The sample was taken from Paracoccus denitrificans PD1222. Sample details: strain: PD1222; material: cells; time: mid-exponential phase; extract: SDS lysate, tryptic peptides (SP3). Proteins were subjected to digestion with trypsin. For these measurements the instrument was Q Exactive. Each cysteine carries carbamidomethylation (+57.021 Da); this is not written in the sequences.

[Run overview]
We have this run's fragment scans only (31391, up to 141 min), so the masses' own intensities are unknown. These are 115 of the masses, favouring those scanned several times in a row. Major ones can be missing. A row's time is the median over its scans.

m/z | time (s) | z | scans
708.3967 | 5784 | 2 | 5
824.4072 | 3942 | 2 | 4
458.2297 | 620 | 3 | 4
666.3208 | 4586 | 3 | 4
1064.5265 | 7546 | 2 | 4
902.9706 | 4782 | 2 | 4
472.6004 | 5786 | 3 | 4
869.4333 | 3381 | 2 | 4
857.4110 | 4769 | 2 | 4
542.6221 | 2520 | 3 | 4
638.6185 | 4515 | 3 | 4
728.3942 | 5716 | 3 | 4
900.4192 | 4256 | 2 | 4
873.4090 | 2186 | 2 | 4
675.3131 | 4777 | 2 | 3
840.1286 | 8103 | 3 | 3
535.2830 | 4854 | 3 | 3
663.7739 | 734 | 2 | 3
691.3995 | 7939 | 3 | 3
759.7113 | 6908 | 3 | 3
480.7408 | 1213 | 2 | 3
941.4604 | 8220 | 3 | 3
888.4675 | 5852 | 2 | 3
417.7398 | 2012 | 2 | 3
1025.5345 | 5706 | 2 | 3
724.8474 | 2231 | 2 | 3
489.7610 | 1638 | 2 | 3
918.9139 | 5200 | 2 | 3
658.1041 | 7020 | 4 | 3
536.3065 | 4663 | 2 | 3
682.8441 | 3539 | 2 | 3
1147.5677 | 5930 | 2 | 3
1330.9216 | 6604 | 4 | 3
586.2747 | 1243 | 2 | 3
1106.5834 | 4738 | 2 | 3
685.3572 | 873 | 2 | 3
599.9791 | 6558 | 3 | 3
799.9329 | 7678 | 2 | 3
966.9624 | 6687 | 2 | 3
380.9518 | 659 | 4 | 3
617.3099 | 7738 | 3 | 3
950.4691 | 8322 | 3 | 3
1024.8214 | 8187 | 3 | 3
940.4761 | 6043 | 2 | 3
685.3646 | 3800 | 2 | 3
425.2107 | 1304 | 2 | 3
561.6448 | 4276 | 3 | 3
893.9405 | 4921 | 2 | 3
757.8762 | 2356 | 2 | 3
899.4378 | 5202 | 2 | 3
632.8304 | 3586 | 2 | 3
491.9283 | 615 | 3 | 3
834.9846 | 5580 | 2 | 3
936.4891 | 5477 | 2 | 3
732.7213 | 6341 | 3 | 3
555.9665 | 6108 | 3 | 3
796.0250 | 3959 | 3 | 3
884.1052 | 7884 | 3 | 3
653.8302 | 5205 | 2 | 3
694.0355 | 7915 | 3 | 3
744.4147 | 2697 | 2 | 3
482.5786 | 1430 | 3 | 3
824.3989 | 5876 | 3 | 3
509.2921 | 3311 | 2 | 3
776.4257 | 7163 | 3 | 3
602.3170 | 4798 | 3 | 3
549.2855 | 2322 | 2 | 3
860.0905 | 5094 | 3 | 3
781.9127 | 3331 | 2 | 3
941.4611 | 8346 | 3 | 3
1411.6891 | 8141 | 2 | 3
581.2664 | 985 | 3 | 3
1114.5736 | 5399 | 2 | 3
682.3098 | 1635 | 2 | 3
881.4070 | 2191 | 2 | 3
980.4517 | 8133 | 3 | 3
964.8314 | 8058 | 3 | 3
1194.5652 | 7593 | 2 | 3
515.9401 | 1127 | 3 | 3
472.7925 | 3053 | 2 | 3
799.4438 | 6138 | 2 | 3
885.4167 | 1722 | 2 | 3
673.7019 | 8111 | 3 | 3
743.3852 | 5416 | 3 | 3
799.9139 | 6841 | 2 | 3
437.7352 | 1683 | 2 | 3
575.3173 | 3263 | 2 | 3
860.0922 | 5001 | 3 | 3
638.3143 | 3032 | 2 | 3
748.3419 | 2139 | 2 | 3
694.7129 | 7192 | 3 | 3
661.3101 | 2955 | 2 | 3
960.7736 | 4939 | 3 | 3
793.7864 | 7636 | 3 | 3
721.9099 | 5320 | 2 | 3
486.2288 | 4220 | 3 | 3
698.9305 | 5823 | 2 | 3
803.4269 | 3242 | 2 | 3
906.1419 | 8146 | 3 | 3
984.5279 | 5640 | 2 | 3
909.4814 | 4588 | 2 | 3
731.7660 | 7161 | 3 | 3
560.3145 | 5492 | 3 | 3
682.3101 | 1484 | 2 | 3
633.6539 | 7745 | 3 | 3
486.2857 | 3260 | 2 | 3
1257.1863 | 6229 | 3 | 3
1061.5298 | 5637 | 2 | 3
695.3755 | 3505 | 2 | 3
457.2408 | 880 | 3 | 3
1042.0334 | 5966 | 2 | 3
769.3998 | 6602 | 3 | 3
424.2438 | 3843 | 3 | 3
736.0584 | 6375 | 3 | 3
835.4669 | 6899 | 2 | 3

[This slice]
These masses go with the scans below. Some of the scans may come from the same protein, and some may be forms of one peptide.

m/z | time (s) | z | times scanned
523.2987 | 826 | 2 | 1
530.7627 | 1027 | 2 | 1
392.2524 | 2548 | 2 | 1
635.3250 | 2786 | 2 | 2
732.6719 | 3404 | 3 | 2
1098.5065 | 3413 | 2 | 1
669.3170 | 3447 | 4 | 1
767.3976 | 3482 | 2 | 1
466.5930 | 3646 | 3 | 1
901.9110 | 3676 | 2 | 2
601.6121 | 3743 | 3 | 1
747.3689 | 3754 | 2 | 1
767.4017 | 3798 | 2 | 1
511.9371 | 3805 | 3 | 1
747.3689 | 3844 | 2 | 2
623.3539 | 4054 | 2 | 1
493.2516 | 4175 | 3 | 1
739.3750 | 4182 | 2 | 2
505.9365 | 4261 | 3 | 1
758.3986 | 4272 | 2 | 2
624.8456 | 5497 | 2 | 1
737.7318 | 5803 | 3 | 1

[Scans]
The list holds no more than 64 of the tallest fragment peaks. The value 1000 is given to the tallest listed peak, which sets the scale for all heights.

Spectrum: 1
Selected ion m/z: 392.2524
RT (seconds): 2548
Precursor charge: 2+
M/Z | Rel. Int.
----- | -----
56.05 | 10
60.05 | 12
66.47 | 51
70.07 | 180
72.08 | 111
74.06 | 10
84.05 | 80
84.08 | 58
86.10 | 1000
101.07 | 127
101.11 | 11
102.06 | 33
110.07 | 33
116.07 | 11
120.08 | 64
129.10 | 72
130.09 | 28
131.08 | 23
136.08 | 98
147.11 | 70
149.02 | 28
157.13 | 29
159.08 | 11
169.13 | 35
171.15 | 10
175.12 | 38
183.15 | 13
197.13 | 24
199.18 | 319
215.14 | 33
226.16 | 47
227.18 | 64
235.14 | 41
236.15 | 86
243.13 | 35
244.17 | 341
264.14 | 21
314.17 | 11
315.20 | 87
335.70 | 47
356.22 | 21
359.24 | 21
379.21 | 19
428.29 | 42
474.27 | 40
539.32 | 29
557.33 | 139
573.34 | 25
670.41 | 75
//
Fragment assignments:
y1 147.11
y2 244.17
y3 315.20
y4 428.29
y5 557.33
y6 670.41
b2 227.18
b3 356.22
y1-H2O 129.10
y1-NH3 130.09
y2-H2O 226.16
y5-H2O 539.32
a2 199.18
LE-CO internal 215.14
LE internal 243.13
EIA internal 314.17
immonium P 70.07
immonium E-H2O 84.05
immonium K-NH3 84.08
immonium L/I 86.10
immonium K 101.11
immonium E 102.06
ID: LLEIAPK
Probability correct: 99%

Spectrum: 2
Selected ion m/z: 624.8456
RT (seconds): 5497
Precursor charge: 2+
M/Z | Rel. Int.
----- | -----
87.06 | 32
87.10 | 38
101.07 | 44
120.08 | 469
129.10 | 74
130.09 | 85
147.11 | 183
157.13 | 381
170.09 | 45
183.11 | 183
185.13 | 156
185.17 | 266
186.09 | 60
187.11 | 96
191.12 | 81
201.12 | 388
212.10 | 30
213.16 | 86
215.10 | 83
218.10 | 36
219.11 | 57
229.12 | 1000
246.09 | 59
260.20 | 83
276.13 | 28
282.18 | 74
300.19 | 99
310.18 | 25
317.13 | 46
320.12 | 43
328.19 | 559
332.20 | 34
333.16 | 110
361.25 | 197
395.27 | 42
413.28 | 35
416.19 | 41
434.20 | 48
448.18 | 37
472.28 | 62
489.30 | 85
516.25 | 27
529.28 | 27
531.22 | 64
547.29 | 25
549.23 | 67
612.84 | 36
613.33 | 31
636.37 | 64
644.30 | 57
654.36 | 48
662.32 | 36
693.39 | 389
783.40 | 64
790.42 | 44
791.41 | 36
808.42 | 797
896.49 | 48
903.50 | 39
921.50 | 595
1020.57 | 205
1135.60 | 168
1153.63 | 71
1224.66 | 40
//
Fragment assignments:
y1 147.11
y2 260.20
y3 361.25
y4 489.30
y5 636.37
y6 693.39
y7 808.42
y8 921.50
y9 1020.57
y10 1135.60
b2 229.12
b3 328.19
y1-H2O 129.10
y1-NH3 130.09
y4-NH3 472.28
y7-H2O 790.42
y8-H2O 903.50
b3-H2O 310.18
a2 201.12
a3 300.19
VL-CO internal 185.17
DV-CO internal 187.11
VL internal 213.16
DV internal 215.10
FQ internal 276.13
DGF internal 320.12
GFQ internal 333.16
GFQT internal 434.20
DGFQ internal 448.18
immonium Q 101.07
immonium F 120.08
ID: LDVLDGFQTLK
Probability correct: 99%
Further peaks fit a co-eluting peptide: ALFANMAGSLIEHEQIK [z=3] - b2 185.13, b3 332.20, y5 654.36, y6 783.40, y7 896.49, y10 1153.63, y11 1224.66

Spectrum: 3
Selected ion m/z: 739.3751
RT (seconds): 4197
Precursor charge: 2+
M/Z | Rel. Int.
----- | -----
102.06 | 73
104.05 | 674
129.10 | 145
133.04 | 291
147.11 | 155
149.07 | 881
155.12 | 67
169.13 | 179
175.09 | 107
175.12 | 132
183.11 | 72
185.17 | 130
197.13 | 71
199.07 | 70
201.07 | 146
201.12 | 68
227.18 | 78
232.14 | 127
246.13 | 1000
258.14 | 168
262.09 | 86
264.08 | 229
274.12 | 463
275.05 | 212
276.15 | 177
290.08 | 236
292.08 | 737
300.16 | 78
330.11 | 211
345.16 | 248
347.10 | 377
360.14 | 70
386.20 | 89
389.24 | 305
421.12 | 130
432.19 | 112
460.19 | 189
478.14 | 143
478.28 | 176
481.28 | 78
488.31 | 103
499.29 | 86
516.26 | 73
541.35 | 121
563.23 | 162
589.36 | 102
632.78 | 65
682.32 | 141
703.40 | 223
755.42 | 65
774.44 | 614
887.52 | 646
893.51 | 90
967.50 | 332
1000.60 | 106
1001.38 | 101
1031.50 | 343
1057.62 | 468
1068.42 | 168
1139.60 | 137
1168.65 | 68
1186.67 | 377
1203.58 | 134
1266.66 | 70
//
Fragment assignments:
y1 147.11
y2 276.15
y3 389.24
y4 488.31
y5 589.36
y6 703.40
y7 774.44
y8 887.52
y9 1000.60
y10 1057.62
y11 1186.67
b2 292.08
b3 421.12
b4 478.14
y1-H2O 129.10
y2-H2O 258.14
y11-H2O 1168.65
a2 264.08
EGL internal 300.16
CEG internal 347.10
ANTV internal 386.20
CEGL internal 460.19
immonium E 102.06
immonium M 104.05
immonium C(cam) 133.04
ID: MCEGLLANTVIEK
Probability correct: 99%
Further peaks fit a co-eluting peptide: CIATPDM[+15.9949]MPLVGR [z=2] - y1 175.12, y2 232.14, b2 274.12, b3 345.16, y5 541.35, y9 1031.50, y11 1203.58

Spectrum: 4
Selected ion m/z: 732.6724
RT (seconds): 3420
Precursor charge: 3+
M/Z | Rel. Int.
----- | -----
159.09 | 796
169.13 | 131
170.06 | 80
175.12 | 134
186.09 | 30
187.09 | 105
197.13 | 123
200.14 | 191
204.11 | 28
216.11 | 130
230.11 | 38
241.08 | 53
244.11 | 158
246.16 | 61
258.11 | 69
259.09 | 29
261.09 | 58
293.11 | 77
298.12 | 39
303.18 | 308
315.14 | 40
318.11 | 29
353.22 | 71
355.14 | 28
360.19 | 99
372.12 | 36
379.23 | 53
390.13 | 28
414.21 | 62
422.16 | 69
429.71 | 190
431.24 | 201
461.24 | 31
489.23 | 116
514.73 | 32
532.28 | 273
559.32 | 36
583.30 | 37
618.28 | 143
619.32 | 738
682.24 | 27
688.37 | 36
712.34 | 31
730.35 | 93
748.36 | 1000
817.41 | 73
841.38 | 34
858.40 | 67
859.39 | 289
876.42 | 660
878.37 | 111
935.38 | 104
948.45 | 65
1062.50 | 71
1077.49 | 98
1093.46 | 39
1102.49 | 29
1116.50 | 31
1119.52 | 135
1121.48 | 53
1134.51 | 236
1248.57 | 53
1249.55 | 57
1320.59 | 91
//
Fragment assignments:
y1 175.12
y2 246.16
y3 303.18
y4 431.24
y5 532.28
y6 619.32
y7 748.36
y8 876.42
y9 1062.50
y10 1119.52
y11 1248.57
b2 200.14
b5 559.32
b6 688.37
b7 817.41
b8 948.45
b9 1077.49
b10 1134.51
b11 1320.59
y4-NH3 414.21
y7-H2O 730.35
y8-H2O 858.40
y8-NH3 859.39
y8-H2O^2 429.71
y10-NH3 1102.49
b4-NH3 379.23
b10-H2O 1116.50
PV-CO internal 169.13
QG internal 186.09
PV internal 197.13
GW-CO internal 216.11
TQ internal 230.11
EE-H2O internal 241.08
GW internal 244.11
QE internal 258.11
EE internal 259.09
EM internal 261.09
YE internal 293.11
WQ internal 315.14
MEG internal 318.11
PVY internal 360.19
EEM-H2O internal 372.12
EEM internal 390.13
YEE internal 422.16
PVYE internal 489.23
PVYEE internal 618.28
immonium W 159.09
ID: AKPVYEEMEGWQESTQGAR
Probability correct: 99%

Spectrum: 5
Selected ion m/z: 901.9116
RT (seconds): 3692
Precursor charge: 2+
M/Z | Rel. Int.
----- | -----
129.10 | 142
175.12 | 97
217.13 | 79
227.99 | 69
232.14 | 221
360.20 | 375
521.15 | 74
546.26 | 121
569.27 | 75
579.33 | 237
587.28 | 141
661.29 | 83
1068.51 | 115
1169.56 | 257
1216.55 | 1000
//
Fragment assignments:
y1 175.12
y3 360.20
y5 546.26
y6 661.29
y11 1216.55
b6 587.28
b6-H2O 569.27
a2 129.10
ID: VGEGPFPTELDDADGQR
Probability correct: 90%

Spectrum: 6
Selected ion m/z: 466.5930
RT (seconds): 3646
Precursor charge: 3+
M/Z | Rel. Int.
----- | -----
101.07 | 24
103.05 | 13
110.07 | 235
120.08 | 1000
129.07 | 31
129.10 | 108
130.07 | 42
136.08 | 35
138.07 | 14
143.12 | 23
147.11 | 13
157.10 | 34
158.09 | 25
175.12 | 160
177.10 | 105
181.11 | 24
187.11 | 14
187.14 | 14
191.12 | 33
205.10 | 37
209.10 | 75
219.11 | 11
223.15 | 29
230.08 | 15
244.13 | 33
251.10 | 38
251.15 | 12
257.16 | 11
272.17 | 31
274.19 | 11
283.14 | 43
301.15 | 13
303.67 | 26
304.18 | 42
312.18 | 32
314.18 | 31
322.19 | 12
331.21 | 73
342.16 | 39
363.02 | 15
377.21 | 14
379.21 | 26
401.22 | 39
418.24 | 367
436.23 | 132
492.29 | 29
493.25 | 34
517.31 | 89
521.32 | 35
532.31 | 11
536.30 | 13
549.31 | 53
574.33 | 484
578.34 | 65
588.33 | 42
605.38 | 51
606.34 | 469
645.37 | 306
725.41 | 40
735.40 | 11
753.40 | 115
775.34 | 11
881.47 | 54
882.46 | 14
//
Fragment assignments:
y1 175.12
y2 274.19
y3 331.21
y4 418.24
y5 517.31
y6 574.33
y7 645.37
b2 209.10
b3 322.19
b4 379.21
b5 436.23
b6 549.31
b7 606.34
b7^2 303.67
b8 753.40
b8^2 377.21
b10 881.47
y1-NH3 158.09
y2-NH3 257.16
y3-NH3 314.18
y4-NH3 401.22
b3-H2O 304.18
b7-H2O 588.33
b8-H2O 735.40
a2 181.11
a6 521.32
a7 578.34
a8 725.41
AG-CO internal 101.07
AG internal 129.07
GV-CO internal 129.10
GV internal 157.10
GF-CO internal 177.10
VS internal 187.11
FA-CO internal 191.12
GF internal 205.10
FA internal 219.11
GVS internal 244.13
GVSG internal 301.15
immonium H 110.07
immonium F 120.08
ID: HALGGLGFAGVSGVR
Probability correct: 99%

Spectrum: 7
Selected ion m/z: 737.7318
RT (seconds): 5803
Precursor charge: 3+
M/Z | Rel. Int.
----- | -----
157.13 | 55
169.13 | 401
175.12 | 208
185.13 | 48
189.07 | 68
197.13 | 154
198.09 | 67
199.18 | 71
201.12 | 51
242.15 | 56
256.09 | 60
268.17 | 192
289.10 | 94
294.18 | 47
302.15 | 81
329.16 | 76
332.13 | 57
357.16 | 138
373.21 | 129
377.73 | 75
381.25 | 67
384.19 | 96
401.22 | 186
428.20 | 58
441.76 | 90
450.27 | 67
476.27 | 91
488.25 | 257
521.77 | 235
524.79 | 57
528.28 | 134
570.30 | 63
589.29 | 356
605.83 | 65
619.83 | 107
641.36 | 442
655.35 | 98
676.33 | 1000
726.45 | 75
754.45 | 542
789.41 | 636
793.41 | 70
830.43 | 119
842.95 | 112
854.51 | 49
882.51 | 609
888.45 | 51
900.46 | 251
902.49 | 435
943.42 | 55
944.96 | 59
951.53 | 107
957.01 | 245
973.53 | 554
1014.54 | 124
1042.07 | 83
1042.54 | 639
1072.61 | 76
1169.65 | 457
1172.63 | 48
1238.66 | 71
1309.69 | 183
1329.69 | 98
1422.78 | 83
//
Fragment assignments:
y1 175.12
y3 401.22
y4 488.25
y5 589.29
y6 676.33
y7 789.41
y8 902.49
y9 973.53
y10 1072.61
y11 1169.65
y12 1329.69
b4 528.28
b5 641.36
b6 754.45
b6^2 377.73
b7 882.51
b7^2 441.76
b8 1042.54
b8^2 521.77
b9^2 570.30
b10 1238.66
b10^2 619.83
b11 1309.69
b11^2 655.35
b12 1422.78
y3-NH3 384.19
a7 854.51
a8 1014.54
AL-CO internal 157.13
PV-CO internal 169.13
AL internal 185.13
PV internal 197.13
LS internal 201.12
IQ internal 242.15
PVA internal 268.17
QC internal 289.10
CPV internal 357.16
PVAL internal 381.25
CPVA internal 428.20
ID: RIEELIQCPVALLSTSPER
Probability correct: 99%

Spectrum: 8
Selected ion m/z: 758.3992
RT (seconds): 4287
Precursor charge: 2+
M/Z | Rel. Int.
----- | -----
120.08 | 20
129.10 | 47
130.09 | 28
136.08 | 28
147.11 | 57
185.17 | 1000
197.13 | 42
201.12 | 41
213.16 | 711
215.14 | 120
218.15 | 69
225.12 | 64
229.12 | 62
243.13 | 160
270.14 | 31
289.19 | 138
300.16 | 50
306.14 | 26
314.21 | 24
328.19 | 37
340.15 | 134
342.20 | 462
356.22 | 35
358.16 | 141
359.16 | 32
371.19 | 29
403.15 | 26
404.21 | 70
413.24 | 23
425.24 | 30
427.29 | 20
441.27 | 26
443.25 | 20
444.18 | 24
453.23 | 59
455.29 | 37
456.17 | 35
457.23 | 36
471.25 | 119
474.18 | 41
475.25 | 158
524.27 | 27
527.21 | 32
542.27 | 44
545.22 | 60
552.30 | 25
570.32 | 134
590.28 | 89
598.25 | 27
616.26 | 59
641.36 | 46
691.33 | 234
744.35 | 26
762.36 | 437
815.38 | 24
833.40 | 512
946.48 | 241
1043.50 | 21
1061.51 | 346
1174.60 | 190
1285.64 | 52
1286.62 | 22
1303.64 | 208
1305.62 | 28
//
Fragment assignments:
y1 147.11
y2 218.15
y3 289.19
y4 404.21
y5 475.25
y6 590.28
y7 691.33
y8 762.36
y9 833.40
y10 946.48
y11 1061.51
y12 1174.60
y13 1303.64
b2 213.16
b3 342.20
b4 455.29
b5 570.32
y1-H2O 129.10
y1-NH3 130.09
y2-NH3 201.12
y8-H2O 744.35
y9-H2O 815.38
y11-H2O 1043.50
y13-H2O 1285.64
y13-NH3 1286.62
b5-H2O 552.30
a2 185.17
a3 314.21
a4 427.29
IE-CO internal 215.14
IE-H2O internal 225.12
LD internal 229.12
IE internal 243.13
DLA internal 300.16
ELD-H2O internal 340.15
IEL internal 356.22
ELD internal 358.16
AATD internal 359.16
DLAA internal 371.19
TDAD internal 403.15
LDLA internal 413.24
IELD internal 471.25
ID: VIELDLAATDADAAK
Probability correct: 99%

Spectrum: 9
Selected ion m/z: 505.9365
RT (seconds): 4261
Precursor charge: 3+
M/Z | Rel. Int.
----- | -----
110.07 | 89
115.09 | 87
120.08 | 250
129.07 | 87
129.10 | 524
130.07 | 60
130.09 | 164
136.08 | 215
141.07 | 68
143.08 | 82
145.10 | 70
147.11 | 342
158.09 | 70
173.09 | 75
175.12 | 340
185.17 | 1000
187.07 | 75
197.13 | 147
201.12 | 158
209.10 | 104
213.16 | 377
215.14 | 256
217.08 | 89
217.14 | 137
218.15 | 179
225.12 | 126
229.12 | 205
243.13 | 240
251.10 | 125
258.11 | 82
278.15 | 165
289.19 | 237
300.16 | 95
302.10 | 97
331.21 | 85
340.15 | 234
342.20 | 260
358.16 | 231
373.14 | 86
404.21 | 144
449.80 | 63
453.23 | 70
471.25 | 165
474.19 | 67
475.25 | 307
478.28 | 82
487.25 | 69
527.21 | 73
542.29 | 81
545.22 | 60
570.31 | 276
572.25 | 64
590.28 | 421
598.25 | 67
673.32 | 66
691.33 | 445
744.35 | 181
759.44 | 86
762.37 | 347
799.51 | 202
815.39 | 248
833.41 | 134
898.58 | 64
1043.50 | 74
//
Same neutral mass as scan 8, in a different charge state and at about the same time. Recurring here: that scan's y2, y3, y4, y5, y6, y7, y8 and y9.
Fragment assignments:
y1 147.11
y2 218.15
y3 289.19
y3^2 145.10
y4 404.21
y5 475.25
y6 590.28
y7 691.33
y8 762.37
y9 833.41
b2 213.16
b3 342.20
b5 570.31
y1-H2O 129.10
y1-NH3 130.09
y2-NH3 201.12
y7-H2O 673.32
y8-H2O 744.35
y9-H2O 815.39
y11-H2O 1043.50
a2 185.17
AA-CO internal 115.09
AA internal 143.08
AT internal 173.09
DA internal 187.07
IE-CO internal 215.14
TD internal 217.08
IE-H2O internal 225.12
LD internal 229.12
IE internal 243.13
ADA internal 258.11
DLA internal 300.16
DAD internal 302.10
ELD-H2O internal 340.15
ELD internal 358.16
DADA internal 373.14
IELD internal 471.25
ID: VIELDLAATDADAAK
Probability correct: 99%

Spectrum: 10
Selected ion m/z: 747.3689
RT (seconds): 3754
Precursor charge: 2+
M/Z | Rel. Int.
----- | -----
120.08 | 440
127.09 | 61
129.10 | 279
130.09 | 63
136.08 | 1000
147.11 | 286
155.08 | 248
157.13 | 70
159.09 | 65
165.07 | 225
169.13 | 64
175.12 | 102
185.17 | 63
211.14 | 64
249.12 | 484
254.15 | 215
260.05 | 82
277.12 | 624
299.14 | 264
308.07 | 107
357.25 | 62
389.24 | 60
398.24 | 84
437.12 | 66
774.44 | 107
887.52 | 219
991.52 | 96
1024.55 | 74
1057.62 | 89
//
Relative to scan 3, the neutral mass is about 15.99 Da heavier. The peaks in common include scan 3's y1, y3, y7, y8 and y10. Moved by the same mass: scan 3's b2 to 308.07, b3 to 437.12.
Fragment assignments:
y1 147.11
y3 389.24
y7 774.44
y8 887.52
y10 1057.62
b2 308.07
b3 437.12
y1-H2O 129.10
y1-NH3 130.09
ID: M[+15.9949]CEGLLANTVIEK
Probability correct: 99%

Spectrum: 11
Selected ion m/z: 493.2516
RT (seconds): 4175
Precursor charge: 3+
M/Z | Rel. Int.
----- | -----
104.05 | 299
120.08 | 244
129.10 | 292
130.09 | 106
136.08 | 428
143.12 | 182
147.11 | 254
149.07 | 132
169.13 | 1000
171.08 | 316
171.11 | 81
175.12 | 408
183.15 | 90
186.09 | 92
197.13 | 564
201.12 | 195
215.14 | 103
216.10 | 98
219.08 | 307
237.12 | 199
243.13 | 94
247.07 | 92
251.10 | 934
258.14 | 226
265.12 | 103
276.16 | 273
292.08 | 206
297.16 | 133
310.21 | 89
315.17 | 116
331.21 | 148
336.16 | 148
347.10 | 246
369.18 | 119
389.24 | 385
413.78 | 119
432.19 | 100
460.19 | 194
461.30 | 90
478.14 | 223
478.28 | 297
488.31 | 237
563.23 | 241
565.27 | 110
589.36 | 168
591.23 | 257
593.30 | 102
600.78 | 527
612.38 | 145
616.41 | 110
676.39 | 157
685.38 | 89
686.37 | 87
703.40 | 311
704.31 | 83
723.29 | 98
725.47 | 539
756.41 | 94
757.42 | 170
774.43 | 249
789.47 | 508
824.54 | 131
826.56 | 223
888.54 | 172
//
Same neutral mass as scan 3, at another charge and at about the same time. Shared peaks include scan 3's b4, y1, y2, y3, y4, y5, y6 and y7.
Fragment assignments:
y1 147.11
y2 276.16
y3 389.24
y4 488.31
y5 589.36
y6 703.40
y7 774.43
b2 292.08
b4 478.14
b5 591.23
b6 704.31
y1-H2O 129.10
y1-NH3 130.09
y2-H2O 258.14
y6-H2O 685.38
y6-NH3 686.37
y7-NH3 757.42
a5 563.23
NTV-H2O internal 297.16
NTV internal 315.17
CEG internal 347.10
CEGL internal 460.19
immonium M 104.05
ID: MCEGLLANTVIEK
Probability correct: 99%

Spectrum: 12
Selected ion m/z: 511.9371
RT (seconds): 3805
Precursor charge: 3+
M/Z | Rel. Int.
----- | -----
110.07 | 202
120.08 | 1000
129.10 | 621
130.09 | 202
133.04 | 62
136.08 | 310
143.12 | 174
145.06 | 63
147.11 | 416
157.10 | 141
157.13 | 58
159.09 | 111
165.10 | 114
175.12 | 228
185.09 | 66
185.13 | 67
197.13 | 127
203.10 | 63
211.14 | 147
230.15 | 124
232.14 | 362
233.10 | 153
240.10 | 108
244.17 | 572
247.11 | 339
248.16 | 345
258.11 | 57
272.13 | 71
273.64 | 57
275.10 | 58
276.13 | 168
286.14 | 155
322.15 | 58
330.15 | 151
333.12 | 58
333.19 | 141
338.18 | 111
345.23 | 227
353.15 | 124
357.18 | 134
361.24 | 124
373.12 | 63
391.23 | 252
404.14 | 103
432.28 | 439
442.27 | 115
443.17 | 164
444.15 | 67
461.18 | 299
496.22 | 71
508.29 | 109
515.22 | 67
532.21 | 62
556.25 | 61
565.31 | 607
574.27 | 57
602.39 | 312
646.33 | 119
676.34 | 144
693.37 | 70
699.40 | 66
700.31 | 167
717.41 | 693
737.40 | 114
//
Fragment assignments:
y1 147.11
y2 248.16
y3 361.24
y4 432.28
y6 602.39
y7 717.41
b4 461.18
b5 574.27
y1-H2O 129.10
y1-NH3 130.09
y2-H2O 230.15
y7-H2O 699.40
b3-NH3 373.12
b4-H2O 443.17
b4-NH3 444.15
b5-H2O 556.25
b7-H2O 700.31
GVD internal 272.13
DGI internal 286.14
TCA internal 333.12
DGIA internal 357.18
immonium C(cam) 133.04
ID: QTCAISGVDGIALTK
Probability correct: 99%

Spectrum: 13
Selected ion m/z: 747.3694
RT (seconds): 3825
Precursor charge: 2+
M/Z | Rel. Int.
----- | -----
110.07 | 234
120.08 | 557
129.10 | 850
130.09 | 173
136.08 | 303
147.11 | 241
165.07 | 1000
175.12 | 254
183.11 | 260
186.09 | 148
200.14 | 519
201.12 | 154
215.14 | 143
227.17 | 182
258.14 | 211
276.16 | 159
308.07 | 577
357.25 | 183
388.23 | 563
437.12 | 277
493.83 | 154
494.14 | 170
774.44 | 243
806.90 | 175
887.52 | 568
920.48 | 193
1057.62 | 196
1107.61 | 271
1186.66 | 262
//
The same precursor as scan 10. Recurring here: scan 10's b2, b3, y1, y7, y8 and y10.
Fragment assignments:
y1 147.11
y2 276.16
y7 774.44
y8 887.52
y10 1057.62
y11 1186.66
b2 308.07
b3 437.12
b4 494.14
y1-H2O 129.10
y1-NH3 130.09
y2-H2O 258.14
ID: M[+15.9949]CEGLLANTVIEK
Probability correct: 99%

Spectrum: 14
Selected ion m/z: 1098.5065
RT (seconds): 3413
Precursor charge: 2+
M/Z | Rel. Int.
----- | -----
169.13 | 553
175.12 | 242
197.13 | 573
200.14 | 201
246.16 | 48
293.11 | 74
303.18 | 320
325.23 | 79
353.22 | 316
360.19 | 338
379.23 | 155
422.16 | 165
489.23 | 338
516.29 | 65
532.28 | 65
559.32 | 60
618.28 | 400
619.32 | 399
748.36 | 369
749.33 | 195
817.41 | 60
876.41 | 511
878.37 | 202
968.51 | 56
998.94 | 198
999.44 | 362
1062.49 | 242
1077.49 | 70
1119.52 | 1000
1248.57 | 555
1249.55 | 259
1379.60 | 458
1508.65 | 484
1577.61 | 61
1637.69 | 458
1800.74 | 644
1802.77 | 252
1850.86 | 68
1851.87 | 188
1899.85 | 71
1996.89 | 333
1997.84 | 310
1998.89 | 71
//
The same neutral mass as scan 4, in a different charge state and at about the same time. Shared peaks include scan 4's y3, y5, y6, y7, y8, y9, y10 and y11.
Fragment assignments:
y1 175.12
y2 246.16
y3 303.18
y5 532.28
y6 619.32
y7 748.36
y8 876.41
y9 1062.49
y10 1119.52
y11 1248.57
y12 1379.60
y13 1508.65
y14 1637.69
y15 1800.74
y16 1899.85
y17 1996.89
y17^2 998.94
b2 200.14
b5 559.32
b7 817.41
b9 1077.49
b4-NH3 379.23
PV-CO internal 169.13
PV internal 197.13
YE internal 293.11
KPV internal 325.23
PVY internal 360.19
YEE internal 422.16
PVYE internal 489.23
PVYEE internal 618.28
y17^2 isotope 999.44
ID: AKPVYEEMEGWQESTQGAR
Probability correct: 99%

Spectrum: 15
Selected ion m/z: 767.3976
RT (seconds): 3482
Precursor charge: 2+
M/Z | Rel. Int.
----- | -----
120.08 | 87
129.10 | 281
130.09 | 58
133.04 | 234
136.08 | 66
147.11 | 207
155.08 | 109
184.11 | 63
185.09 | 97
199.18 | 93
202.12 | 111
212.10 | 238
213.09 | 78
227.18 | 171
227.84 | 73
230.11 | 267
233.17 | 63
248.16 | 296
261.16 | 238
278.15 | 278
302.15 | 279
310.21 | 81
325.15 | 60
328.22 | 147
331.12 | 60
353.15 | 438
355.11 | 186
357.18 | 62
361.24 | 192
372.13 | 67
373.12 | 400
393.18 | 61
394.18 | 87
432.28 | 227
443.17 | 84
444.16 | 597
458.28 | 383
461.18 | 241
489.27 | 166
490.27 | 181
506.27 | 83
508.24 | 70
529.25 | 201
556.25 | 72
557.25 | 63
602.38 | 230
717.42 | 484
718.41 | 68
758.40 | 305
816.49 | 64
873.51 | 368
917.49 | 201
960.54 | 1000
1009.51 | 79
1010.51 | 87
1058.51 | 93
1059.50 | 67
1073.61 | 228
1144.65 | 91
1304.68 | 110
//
The same neutral mass as scan 12, at another charge, but 5 min earlier. Recurring here: that scan's b4, y1, y2, y3, y4, y6 and y7.
Fragment assignments:
y1 147.11
y2 248.16
y3 361.24
y4 432.28
y6 602.38
y7 717.42
y8 816.49
y9 873.51
y10 960.54
y11 1073.61
y12 1144.65
y13 1304.68
b2 230.11
b4 461.18
y1-H2O 129.10
y1-NH3 130.09
b2-H2O 212.10
b2-NH3 213.09
b3-H2O 372.13
b3-NH3 373.12
b4-H2O 443.17
b4-NH3 444.16
b5-H2O 556.25
b5-NH3 557.25
a2 202.12
parent-H2O^2 758.40
DGIA internal 357.18
immonium C(cam) 133.04
ID: QTCAISGVDGIALTK
Probability correct: 99%

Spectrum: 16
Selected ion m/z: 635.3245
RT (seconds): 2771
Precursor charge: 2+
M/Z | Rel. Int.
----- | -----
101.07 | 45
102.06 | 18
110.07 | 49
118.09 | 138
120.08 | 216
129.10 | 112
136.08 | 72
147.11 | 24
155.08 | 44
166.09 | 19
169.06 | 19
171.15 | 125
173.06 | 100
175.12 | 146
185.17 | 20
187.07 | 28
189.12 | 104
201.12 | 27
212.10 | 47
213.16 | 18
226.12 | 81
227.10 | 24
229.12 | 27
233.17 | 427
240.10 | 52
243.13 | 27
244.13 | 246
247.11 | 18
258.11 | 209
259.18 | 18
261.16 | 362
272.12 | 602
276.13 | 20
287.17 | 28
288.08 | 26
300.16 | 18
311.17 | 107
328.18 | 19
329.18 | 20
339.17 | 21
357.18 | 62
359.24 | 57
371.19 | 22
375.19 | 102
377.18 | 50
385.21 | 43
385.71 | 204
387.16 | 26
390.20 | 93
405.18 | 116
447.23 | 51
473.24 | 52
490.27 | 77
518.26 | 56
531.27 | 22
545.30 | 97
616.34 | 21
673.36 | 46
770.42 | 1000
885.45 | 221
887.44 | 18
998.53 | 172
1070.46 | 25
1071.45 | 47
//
Fragment assignments:
y1 175.12
y3 359.24
y5 545.30
y6 673.36
y7 770.42
y7^2 385.71
y8 885.45
y9 998.53
b2 173.06
b3 272.12
b4 385.21
a3 244.13
GE-H2O internal 169.06
VL-CO internal 185.17
GE internal 187.07
LD-CO internal 201.12
VL internal 213.16
PQ internal 226.12
LD internal 229.12
GEA-H2O internal 240.10
GEA internal 258.11
VLD internal 328.18
GEAI internal 371.19
immonium Q 101.07
immonium E 102.06
ID: DGVLDPQGEAIR
Probability correct: 99%

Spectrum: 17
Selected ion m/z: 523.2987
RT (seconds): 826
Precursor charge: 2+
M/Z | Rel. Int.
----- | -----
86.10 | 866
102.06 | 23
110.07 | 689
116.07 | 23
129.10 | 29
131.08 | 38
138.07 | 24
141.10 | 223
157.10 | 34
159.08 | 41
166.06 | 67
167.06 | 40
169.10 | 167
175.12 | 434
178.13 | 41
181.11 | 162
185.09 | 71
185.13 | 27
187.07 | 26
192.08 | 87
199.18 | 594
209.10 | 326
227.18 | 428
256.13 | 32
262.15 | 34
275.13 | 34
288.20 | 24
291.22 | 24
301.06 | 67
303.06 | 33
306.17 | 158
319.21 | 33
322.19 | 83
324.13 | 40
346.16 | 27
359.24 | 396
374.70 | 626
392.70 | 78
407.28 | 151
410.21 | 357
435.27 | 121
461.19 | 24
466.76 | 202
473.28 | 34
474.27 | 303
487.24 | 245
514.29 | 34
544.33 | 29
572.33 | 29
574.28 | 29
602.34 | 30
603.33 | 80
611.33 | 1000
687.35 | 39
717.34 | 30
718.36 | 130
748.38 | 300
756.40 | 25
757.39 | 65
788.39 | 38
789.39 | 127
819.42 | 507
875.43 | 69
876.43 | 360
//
Fragment assignments:
y1 175.12
y2 288.20
y3 359.24
y4 474.27
y5 611.33
y5^2 306.17
y6 748.38
y6^2 374.70
y7 819.42
y7^2 410.21
y8^2 466.76
b2 227.18
b4 435.27
b5 572.33
b6 687.35
a2 199.18
a4 407.28
a5 544.33
parent-H2O^2 514.29
DA-CO internal 159.08
AH-CO internal 181.11
LA internal 185.13
DA internal 187.07
AH internal 209.10
HH internal 275.13
LAH internal 322.19
HDA internal 324.13
AHH internal 346.16
AHHD internal 461.19
immonium L/I 86.10
immonium H 110.07
ID: LLAHHDALR
Probability correct: 99%

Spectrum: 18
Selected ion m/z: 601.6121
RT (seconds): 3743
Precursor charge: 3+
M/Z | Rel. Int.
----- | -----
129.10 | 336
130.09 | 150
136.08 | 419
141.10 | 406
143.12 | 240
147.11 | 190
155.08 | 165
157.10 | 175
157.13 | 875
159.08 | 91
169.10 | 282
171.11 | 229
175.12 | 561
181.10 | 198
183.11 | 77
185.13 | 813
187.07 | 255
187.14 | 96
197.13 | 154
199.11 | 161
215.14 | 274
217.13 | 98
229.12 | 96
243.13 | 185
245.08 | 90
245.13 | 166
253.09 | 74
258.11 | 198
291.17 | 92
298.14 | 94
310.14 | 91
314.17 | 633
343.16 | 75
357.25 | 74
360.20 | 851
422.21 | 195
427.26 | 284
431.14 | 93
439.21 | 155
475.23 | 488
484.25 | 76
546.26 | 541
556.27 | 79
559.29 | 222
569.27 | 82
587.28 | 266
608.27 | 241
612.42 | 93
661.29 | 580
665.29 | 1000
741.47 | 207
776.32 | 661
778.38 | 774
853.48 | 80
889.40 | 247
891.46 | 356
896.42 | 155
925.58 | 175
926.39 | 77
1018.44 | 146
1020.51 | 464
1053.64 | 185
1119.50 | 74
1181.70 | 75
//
Same neutral mass as scan 5, in a different charge state. The peaks in common include scan 5's b6, y1, y3, y5 and y6.
Fragment assignments:
y1 175.12
y3 360.20
y4 475.23
y5 546.26
y6 661.29
y7 776.32
y8 889.40
y9 1018.44
y10 1119.50
b2 157.10
b4 343.16
b6 587.28
b5-H2O 422.21
b6-H2O 569.27
b9-H2O 896.42
a2 129.10
PTELD internal 556.27
ID: VGEGPFPTELDDADGQR
Probability correct: 99%

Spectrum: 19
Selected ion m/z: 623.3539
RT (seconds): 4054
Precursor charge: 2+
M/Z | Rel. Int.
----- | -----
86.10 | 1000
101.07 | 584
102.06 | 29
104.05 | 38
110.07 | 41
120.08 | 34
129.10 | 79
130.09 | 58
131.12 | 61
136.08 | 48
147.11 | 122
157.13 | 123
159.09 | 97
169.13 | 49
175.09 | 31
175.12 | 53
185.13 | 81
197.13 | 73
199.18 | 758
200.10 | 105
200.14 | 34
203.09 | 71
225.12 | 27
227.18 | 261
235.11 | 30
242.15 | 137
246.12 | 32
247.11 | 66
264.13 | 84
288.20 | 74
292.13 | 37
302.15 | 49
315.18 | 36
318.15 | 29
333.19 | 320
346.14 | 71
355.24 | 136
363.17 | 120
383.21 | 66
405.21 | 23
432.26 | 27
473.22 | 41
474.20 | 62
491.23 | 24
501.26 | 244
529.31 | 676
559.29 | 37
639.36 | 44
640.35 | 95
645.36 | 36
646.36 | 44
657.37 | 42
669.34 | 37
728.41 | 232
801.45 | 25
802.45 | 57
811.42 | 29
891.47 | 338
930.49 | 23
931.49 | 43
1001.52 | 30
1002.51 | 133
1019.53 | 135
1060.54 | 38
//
Fragment assignments:
y1 147.11
y2 333.19
y3 432.26
y4 529.31
y5 657.37
y6 728.41
y7 891.47
y8 1019.53
b2 227.18
b3 355.24
y1-H2O 129.10
y1-NH3 130.09
y2-H2O 315.18
y5-NH3 640.35
y8-NH3 1002.51
a2 199.18
PV-CO internal 169.13
PV internal 197.13
AQ internal 200.10
YA internal 235.11
LQ internal 242.15
QY-CO internal 264.13
QY internal 292.13
QYA internal 363.17
PVW internal 383.21
LQY internal 405.21
QYAQ internal 491.23
immonium L/I 86.10
immonium Q 101.07
immonium Y 136.08
immonium W 159.09
ID: LLQYAQPVWK
Probability correct: 99%

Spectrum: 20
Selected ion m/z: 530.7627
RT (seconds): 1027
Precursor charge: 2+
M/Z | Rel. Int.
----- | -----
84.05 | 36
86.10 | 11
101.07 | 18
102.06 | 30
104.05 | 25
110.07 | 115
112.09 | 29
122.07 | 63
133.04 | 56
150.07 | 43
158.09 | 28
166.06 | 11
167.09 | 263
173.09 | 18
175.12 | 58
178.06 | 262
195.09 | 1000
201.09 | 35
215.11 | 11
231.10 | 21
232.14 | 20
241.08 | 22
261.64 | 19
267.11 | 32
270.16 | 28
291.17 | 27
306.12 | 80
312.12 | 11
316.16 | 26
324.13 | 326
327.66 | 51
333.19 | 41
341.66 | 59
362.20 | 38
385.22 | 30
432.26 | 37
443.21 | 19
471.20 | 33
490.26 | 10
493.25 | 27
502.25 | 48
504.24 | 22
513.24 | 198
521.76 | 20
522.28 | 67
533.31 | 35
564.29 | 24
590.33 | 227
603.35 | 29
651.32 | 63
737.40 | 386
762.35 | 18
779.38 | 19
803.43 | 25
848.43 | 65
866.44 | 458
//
Fragment assignments:
y1 175.12
y2 232.14
y3 333.19
y4 432.26
y5 533.31
y6 590.33
y7 737.40
y8 866.44
y9^2 502.25
b2 195.09
b3 324.13
b4 471.20
y1-NH3 158.09
y2-NH3 215.11
y3-NH3 316.16
y8-H2O 848.43
y9-H2O^2 493.25
b3-H2O 306.12
a2 167.09
a4 443.21
parent-H2O^2 521.76
HE internal 267.11
immonium E-H2O 84.05
immonium E 102.06
immonium H 110.07
immonium R-NH3 112.09
ID: GHEFGTVTGR
Probability correct: 99%
Further peaks fit a co-eluting peptide: RVEHCMQSAFNGR [z=3] - b3 385.22, b4 522.28, y5 564.29, y6 651.32, y7 779.38

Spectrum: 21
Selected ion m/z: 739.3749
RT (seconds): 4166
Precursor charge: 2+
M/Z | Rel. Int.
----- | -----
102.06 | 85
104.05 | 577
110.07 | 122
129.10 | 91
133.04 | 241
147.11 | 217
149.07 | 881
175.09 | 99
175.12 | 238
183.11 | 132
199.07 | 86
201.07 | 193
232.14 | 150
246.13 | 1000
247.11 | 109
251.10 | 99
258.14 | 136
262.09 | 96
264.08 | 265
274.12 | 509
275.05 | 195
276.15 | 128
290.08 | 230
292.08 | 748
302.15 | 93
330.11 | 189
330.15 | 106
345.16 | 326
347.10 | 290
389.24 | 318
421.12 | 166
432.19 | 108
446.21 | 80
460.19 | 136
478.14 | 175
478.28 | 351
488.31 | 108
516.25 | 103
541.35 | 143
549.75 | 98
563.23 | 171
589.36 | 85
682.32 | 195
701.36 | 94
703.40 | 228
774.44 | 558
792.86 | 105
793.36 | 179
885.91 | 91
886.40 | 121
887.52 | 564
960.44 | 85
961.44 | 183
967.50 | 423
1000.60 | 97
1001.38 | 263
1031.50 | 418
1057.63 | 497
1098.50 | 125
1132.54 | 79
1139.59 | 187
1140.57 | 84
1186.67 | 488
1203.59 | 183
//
Same precursor as scan 3. Recurring here: that scan's y4, y5, y6, y7, y8, y9, y10 and y11.
Fragment assignments:
y1 147.11
y2 276.15
y3 389.24
y4 488.31
y5 589.36
y6 703.40
y7 774.44
y8 887.52
y9 1000.60
y10 1057.63
y11 1186.67
b2 292.08
b3 421.12
b4 478.14
y1-H2O 129.10
y2-H2O 258.14
a2 264.08
CEG internal 347.10
CEGL internal 460.19
immonium E 102.06
immonium M 104.05
immonium C(cam) 133.04
ID: MCEGLLANTVIEK
Probability correct: 99%

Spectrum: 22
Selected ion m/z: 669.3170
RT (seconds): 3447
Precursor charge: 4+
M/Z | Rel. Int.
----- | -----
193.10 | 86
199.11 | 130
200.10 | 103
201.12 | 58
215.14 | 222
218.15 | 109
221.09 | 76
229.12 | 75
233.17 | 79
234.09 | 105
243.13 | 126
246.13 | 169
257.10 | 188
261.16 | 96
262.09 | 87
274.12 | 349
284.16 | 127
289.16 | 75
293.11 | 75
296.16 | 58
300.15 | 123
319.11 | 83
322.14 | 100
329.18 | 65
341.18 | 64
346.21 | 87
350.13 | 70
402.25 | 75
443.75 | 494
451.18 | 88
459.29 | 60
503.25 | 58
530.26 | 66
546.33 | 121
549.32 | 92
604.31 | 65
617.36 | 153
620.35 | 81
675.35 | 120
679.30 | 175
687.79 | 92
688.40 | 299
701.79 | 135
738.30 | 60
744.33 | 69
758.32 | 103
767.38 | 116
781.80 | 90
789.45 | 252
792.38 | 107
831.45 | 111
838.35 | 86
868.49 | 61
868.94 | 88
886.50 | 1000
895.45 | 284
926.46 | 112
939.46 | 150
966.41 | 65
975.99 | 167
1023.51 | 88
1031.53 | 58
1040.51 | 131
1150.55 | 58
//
Fragment assignments:
y2 218.15
y3 346.21
y4 459.29
y5 546.33
y6 617.36
y7 688.40
y8 789.45
y9 886.50
y9^2 443.75
y16^2 868.94
y17^2 926.46
y18^2 975.99
y19^2 1040.51
y21^2 1150.55
b2 274.12
b14^2 838.35
y2-NH3 201.12
y3-NH3 329.18
y9-H2O 868.49
a2 246.13
GY-CO internal 193.10
PT internal 199.11
QA internal 200.10
GY internal 221.09
EV internal 229.12
CT-CO internal 234.09
CT internal 262.09
YE internal 293.11
CTG internal 319.11
TGY internal 322.14
PTAA internal 341.18
GYE internal 350.13
TGYE internal 451.18
ID: ICTGYEVDGQHYDHLPTAASLQAK
Probability correct: 99%
Further peaks fit a co-eluting peptide: ELAQGAM[+15.9949]AFLNR [z=2] - b2 243.13, y2 289.16, y3 402.25, y4 549.32, y5 620.35, y6 767.38, y8 895.45, y9 1023.51

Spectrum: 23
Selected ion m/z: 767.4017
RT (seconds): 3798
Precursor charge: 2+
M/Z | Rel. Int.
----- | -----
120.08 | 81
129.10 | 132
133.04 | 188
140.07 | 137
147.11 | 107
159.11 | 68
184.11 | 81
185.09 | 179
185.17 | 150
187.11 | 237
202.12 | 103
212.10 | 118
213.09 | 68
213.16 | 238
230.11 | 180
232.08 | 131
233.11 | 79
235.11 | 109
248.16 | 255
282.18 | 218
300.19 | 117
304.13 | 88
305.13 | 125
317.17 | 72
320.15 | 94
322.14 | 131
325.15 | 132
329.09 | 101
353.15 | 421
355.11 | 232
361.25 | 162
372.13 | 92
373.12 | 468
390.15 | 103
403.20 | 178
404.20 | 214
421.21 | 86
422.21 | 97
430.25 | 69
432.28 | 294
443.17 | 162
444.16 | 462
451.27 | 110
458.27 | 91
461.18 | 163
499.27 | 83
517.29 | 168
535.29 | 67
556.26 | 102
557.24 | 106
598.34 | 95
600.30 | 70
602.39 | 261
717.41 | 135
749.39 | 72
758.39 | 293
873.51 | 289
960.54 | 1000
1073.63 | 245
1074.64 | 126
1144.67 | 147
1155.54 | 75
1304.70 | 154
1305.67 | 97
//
Same neutral mass as scan 12, at another charge and at about the same time. The peaks in common include scan 12's b4, y1, y2, y3, y4, y6 and y7.
Fragment assignments:
y1 147.11
y2 248.16
y3 361.25
y4 432.28
y6 602.39
y7 717.41
y9 873.51
y10 960.54
y11 1073.63
y12 1144.67
y13 1304.70
b2 230.11
b3 390.15
b4 461.18
y1-H2O 129.10
b2-H2O 212.10
b2-NH3 213.09
b3-H2O 372.13
b3-NH3 373.12
b4-H2O 443.17
b4-NH3 444.16
b5-H2O 556.26
b5-NH3 557.24
b12-H2O 1155.54
a2 202.12
parent-H2O^2 758.39
CA internal 232.08
immonium C(cam) 133.04
ID: QTCAISGVDGIALTK
Probability correct: 99%

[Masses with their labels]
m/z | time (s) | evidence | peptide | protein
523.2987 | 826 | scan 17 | LLAHHDALR | purA
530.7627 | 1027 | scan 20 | GHEFGTVTGR | purA
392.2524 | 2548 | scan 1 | LLEIAPK | purA
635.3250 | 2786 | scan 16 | DGVLDPQGEAIR | purS
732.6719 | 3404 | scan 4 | AKPVYEEMEGWQESTQGAR | purA
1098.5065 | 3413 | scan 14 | AKPVYEEMEGWQESTQGAR | purA
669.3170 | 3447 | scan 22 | ICTGYEVDGQHYDHLPTAASLQAK | purA
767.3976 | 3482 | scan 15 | QTCAISGVDGIALTK | purA
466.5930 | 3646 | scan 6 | HALGGLGFAGVSGVR | purS
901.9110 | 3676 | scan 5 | VGEGPFPTELDDADGQR | purA
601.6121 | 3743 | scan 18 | VGEGPFPTELDDADGQR | purA
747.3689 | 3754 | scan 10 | M[+15.9949]CEGLLANTVIEK | purS
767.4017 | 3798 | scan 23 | QTCAISGVDGIALTK | purA
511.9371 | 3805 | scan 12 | QTCAISGVDGIALTK | purA
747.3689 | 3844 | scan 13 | M[+15.9949]CEGLLANTVIEK | purS
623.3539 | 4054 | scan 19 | LLQYAQPVWK | purA
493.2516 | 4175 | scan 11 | MCEGLLANTVIEK | purS
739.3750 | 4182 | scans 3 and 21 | MCEGLLANTVIEK | purS
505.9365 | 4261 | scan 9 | VIELDLAATDADAAK | purS
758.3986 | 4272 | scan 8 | VIELDLAATDADAAK | purS
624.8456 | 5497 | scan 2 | LDVLDGFQTLK | purA
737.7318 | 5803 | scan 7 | RIEELIQCPVALLSTSPER | purA

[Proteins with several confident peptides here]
- Scans 1, 2, 4, 5, 7, 12, 14, 15, 17, 18, 19, 20, 22 and 23: 10 peptides of Adenylosuccinate synthetase (purA, A1AZM1). These scans cover residues 165-173, 190-206, 273-289, 294-303, 317-385 and 400-418 of its 430 residues.
- Scans 3, 6, 8, 9, 10, 11, 13, 16 and 21: 4 peptides of Phosphoribosylformylglycinamidine synthase subunit PurS (purS, A1B600). These scans cover residues 11-37, 41-55 and 61-73 of its 79 residues.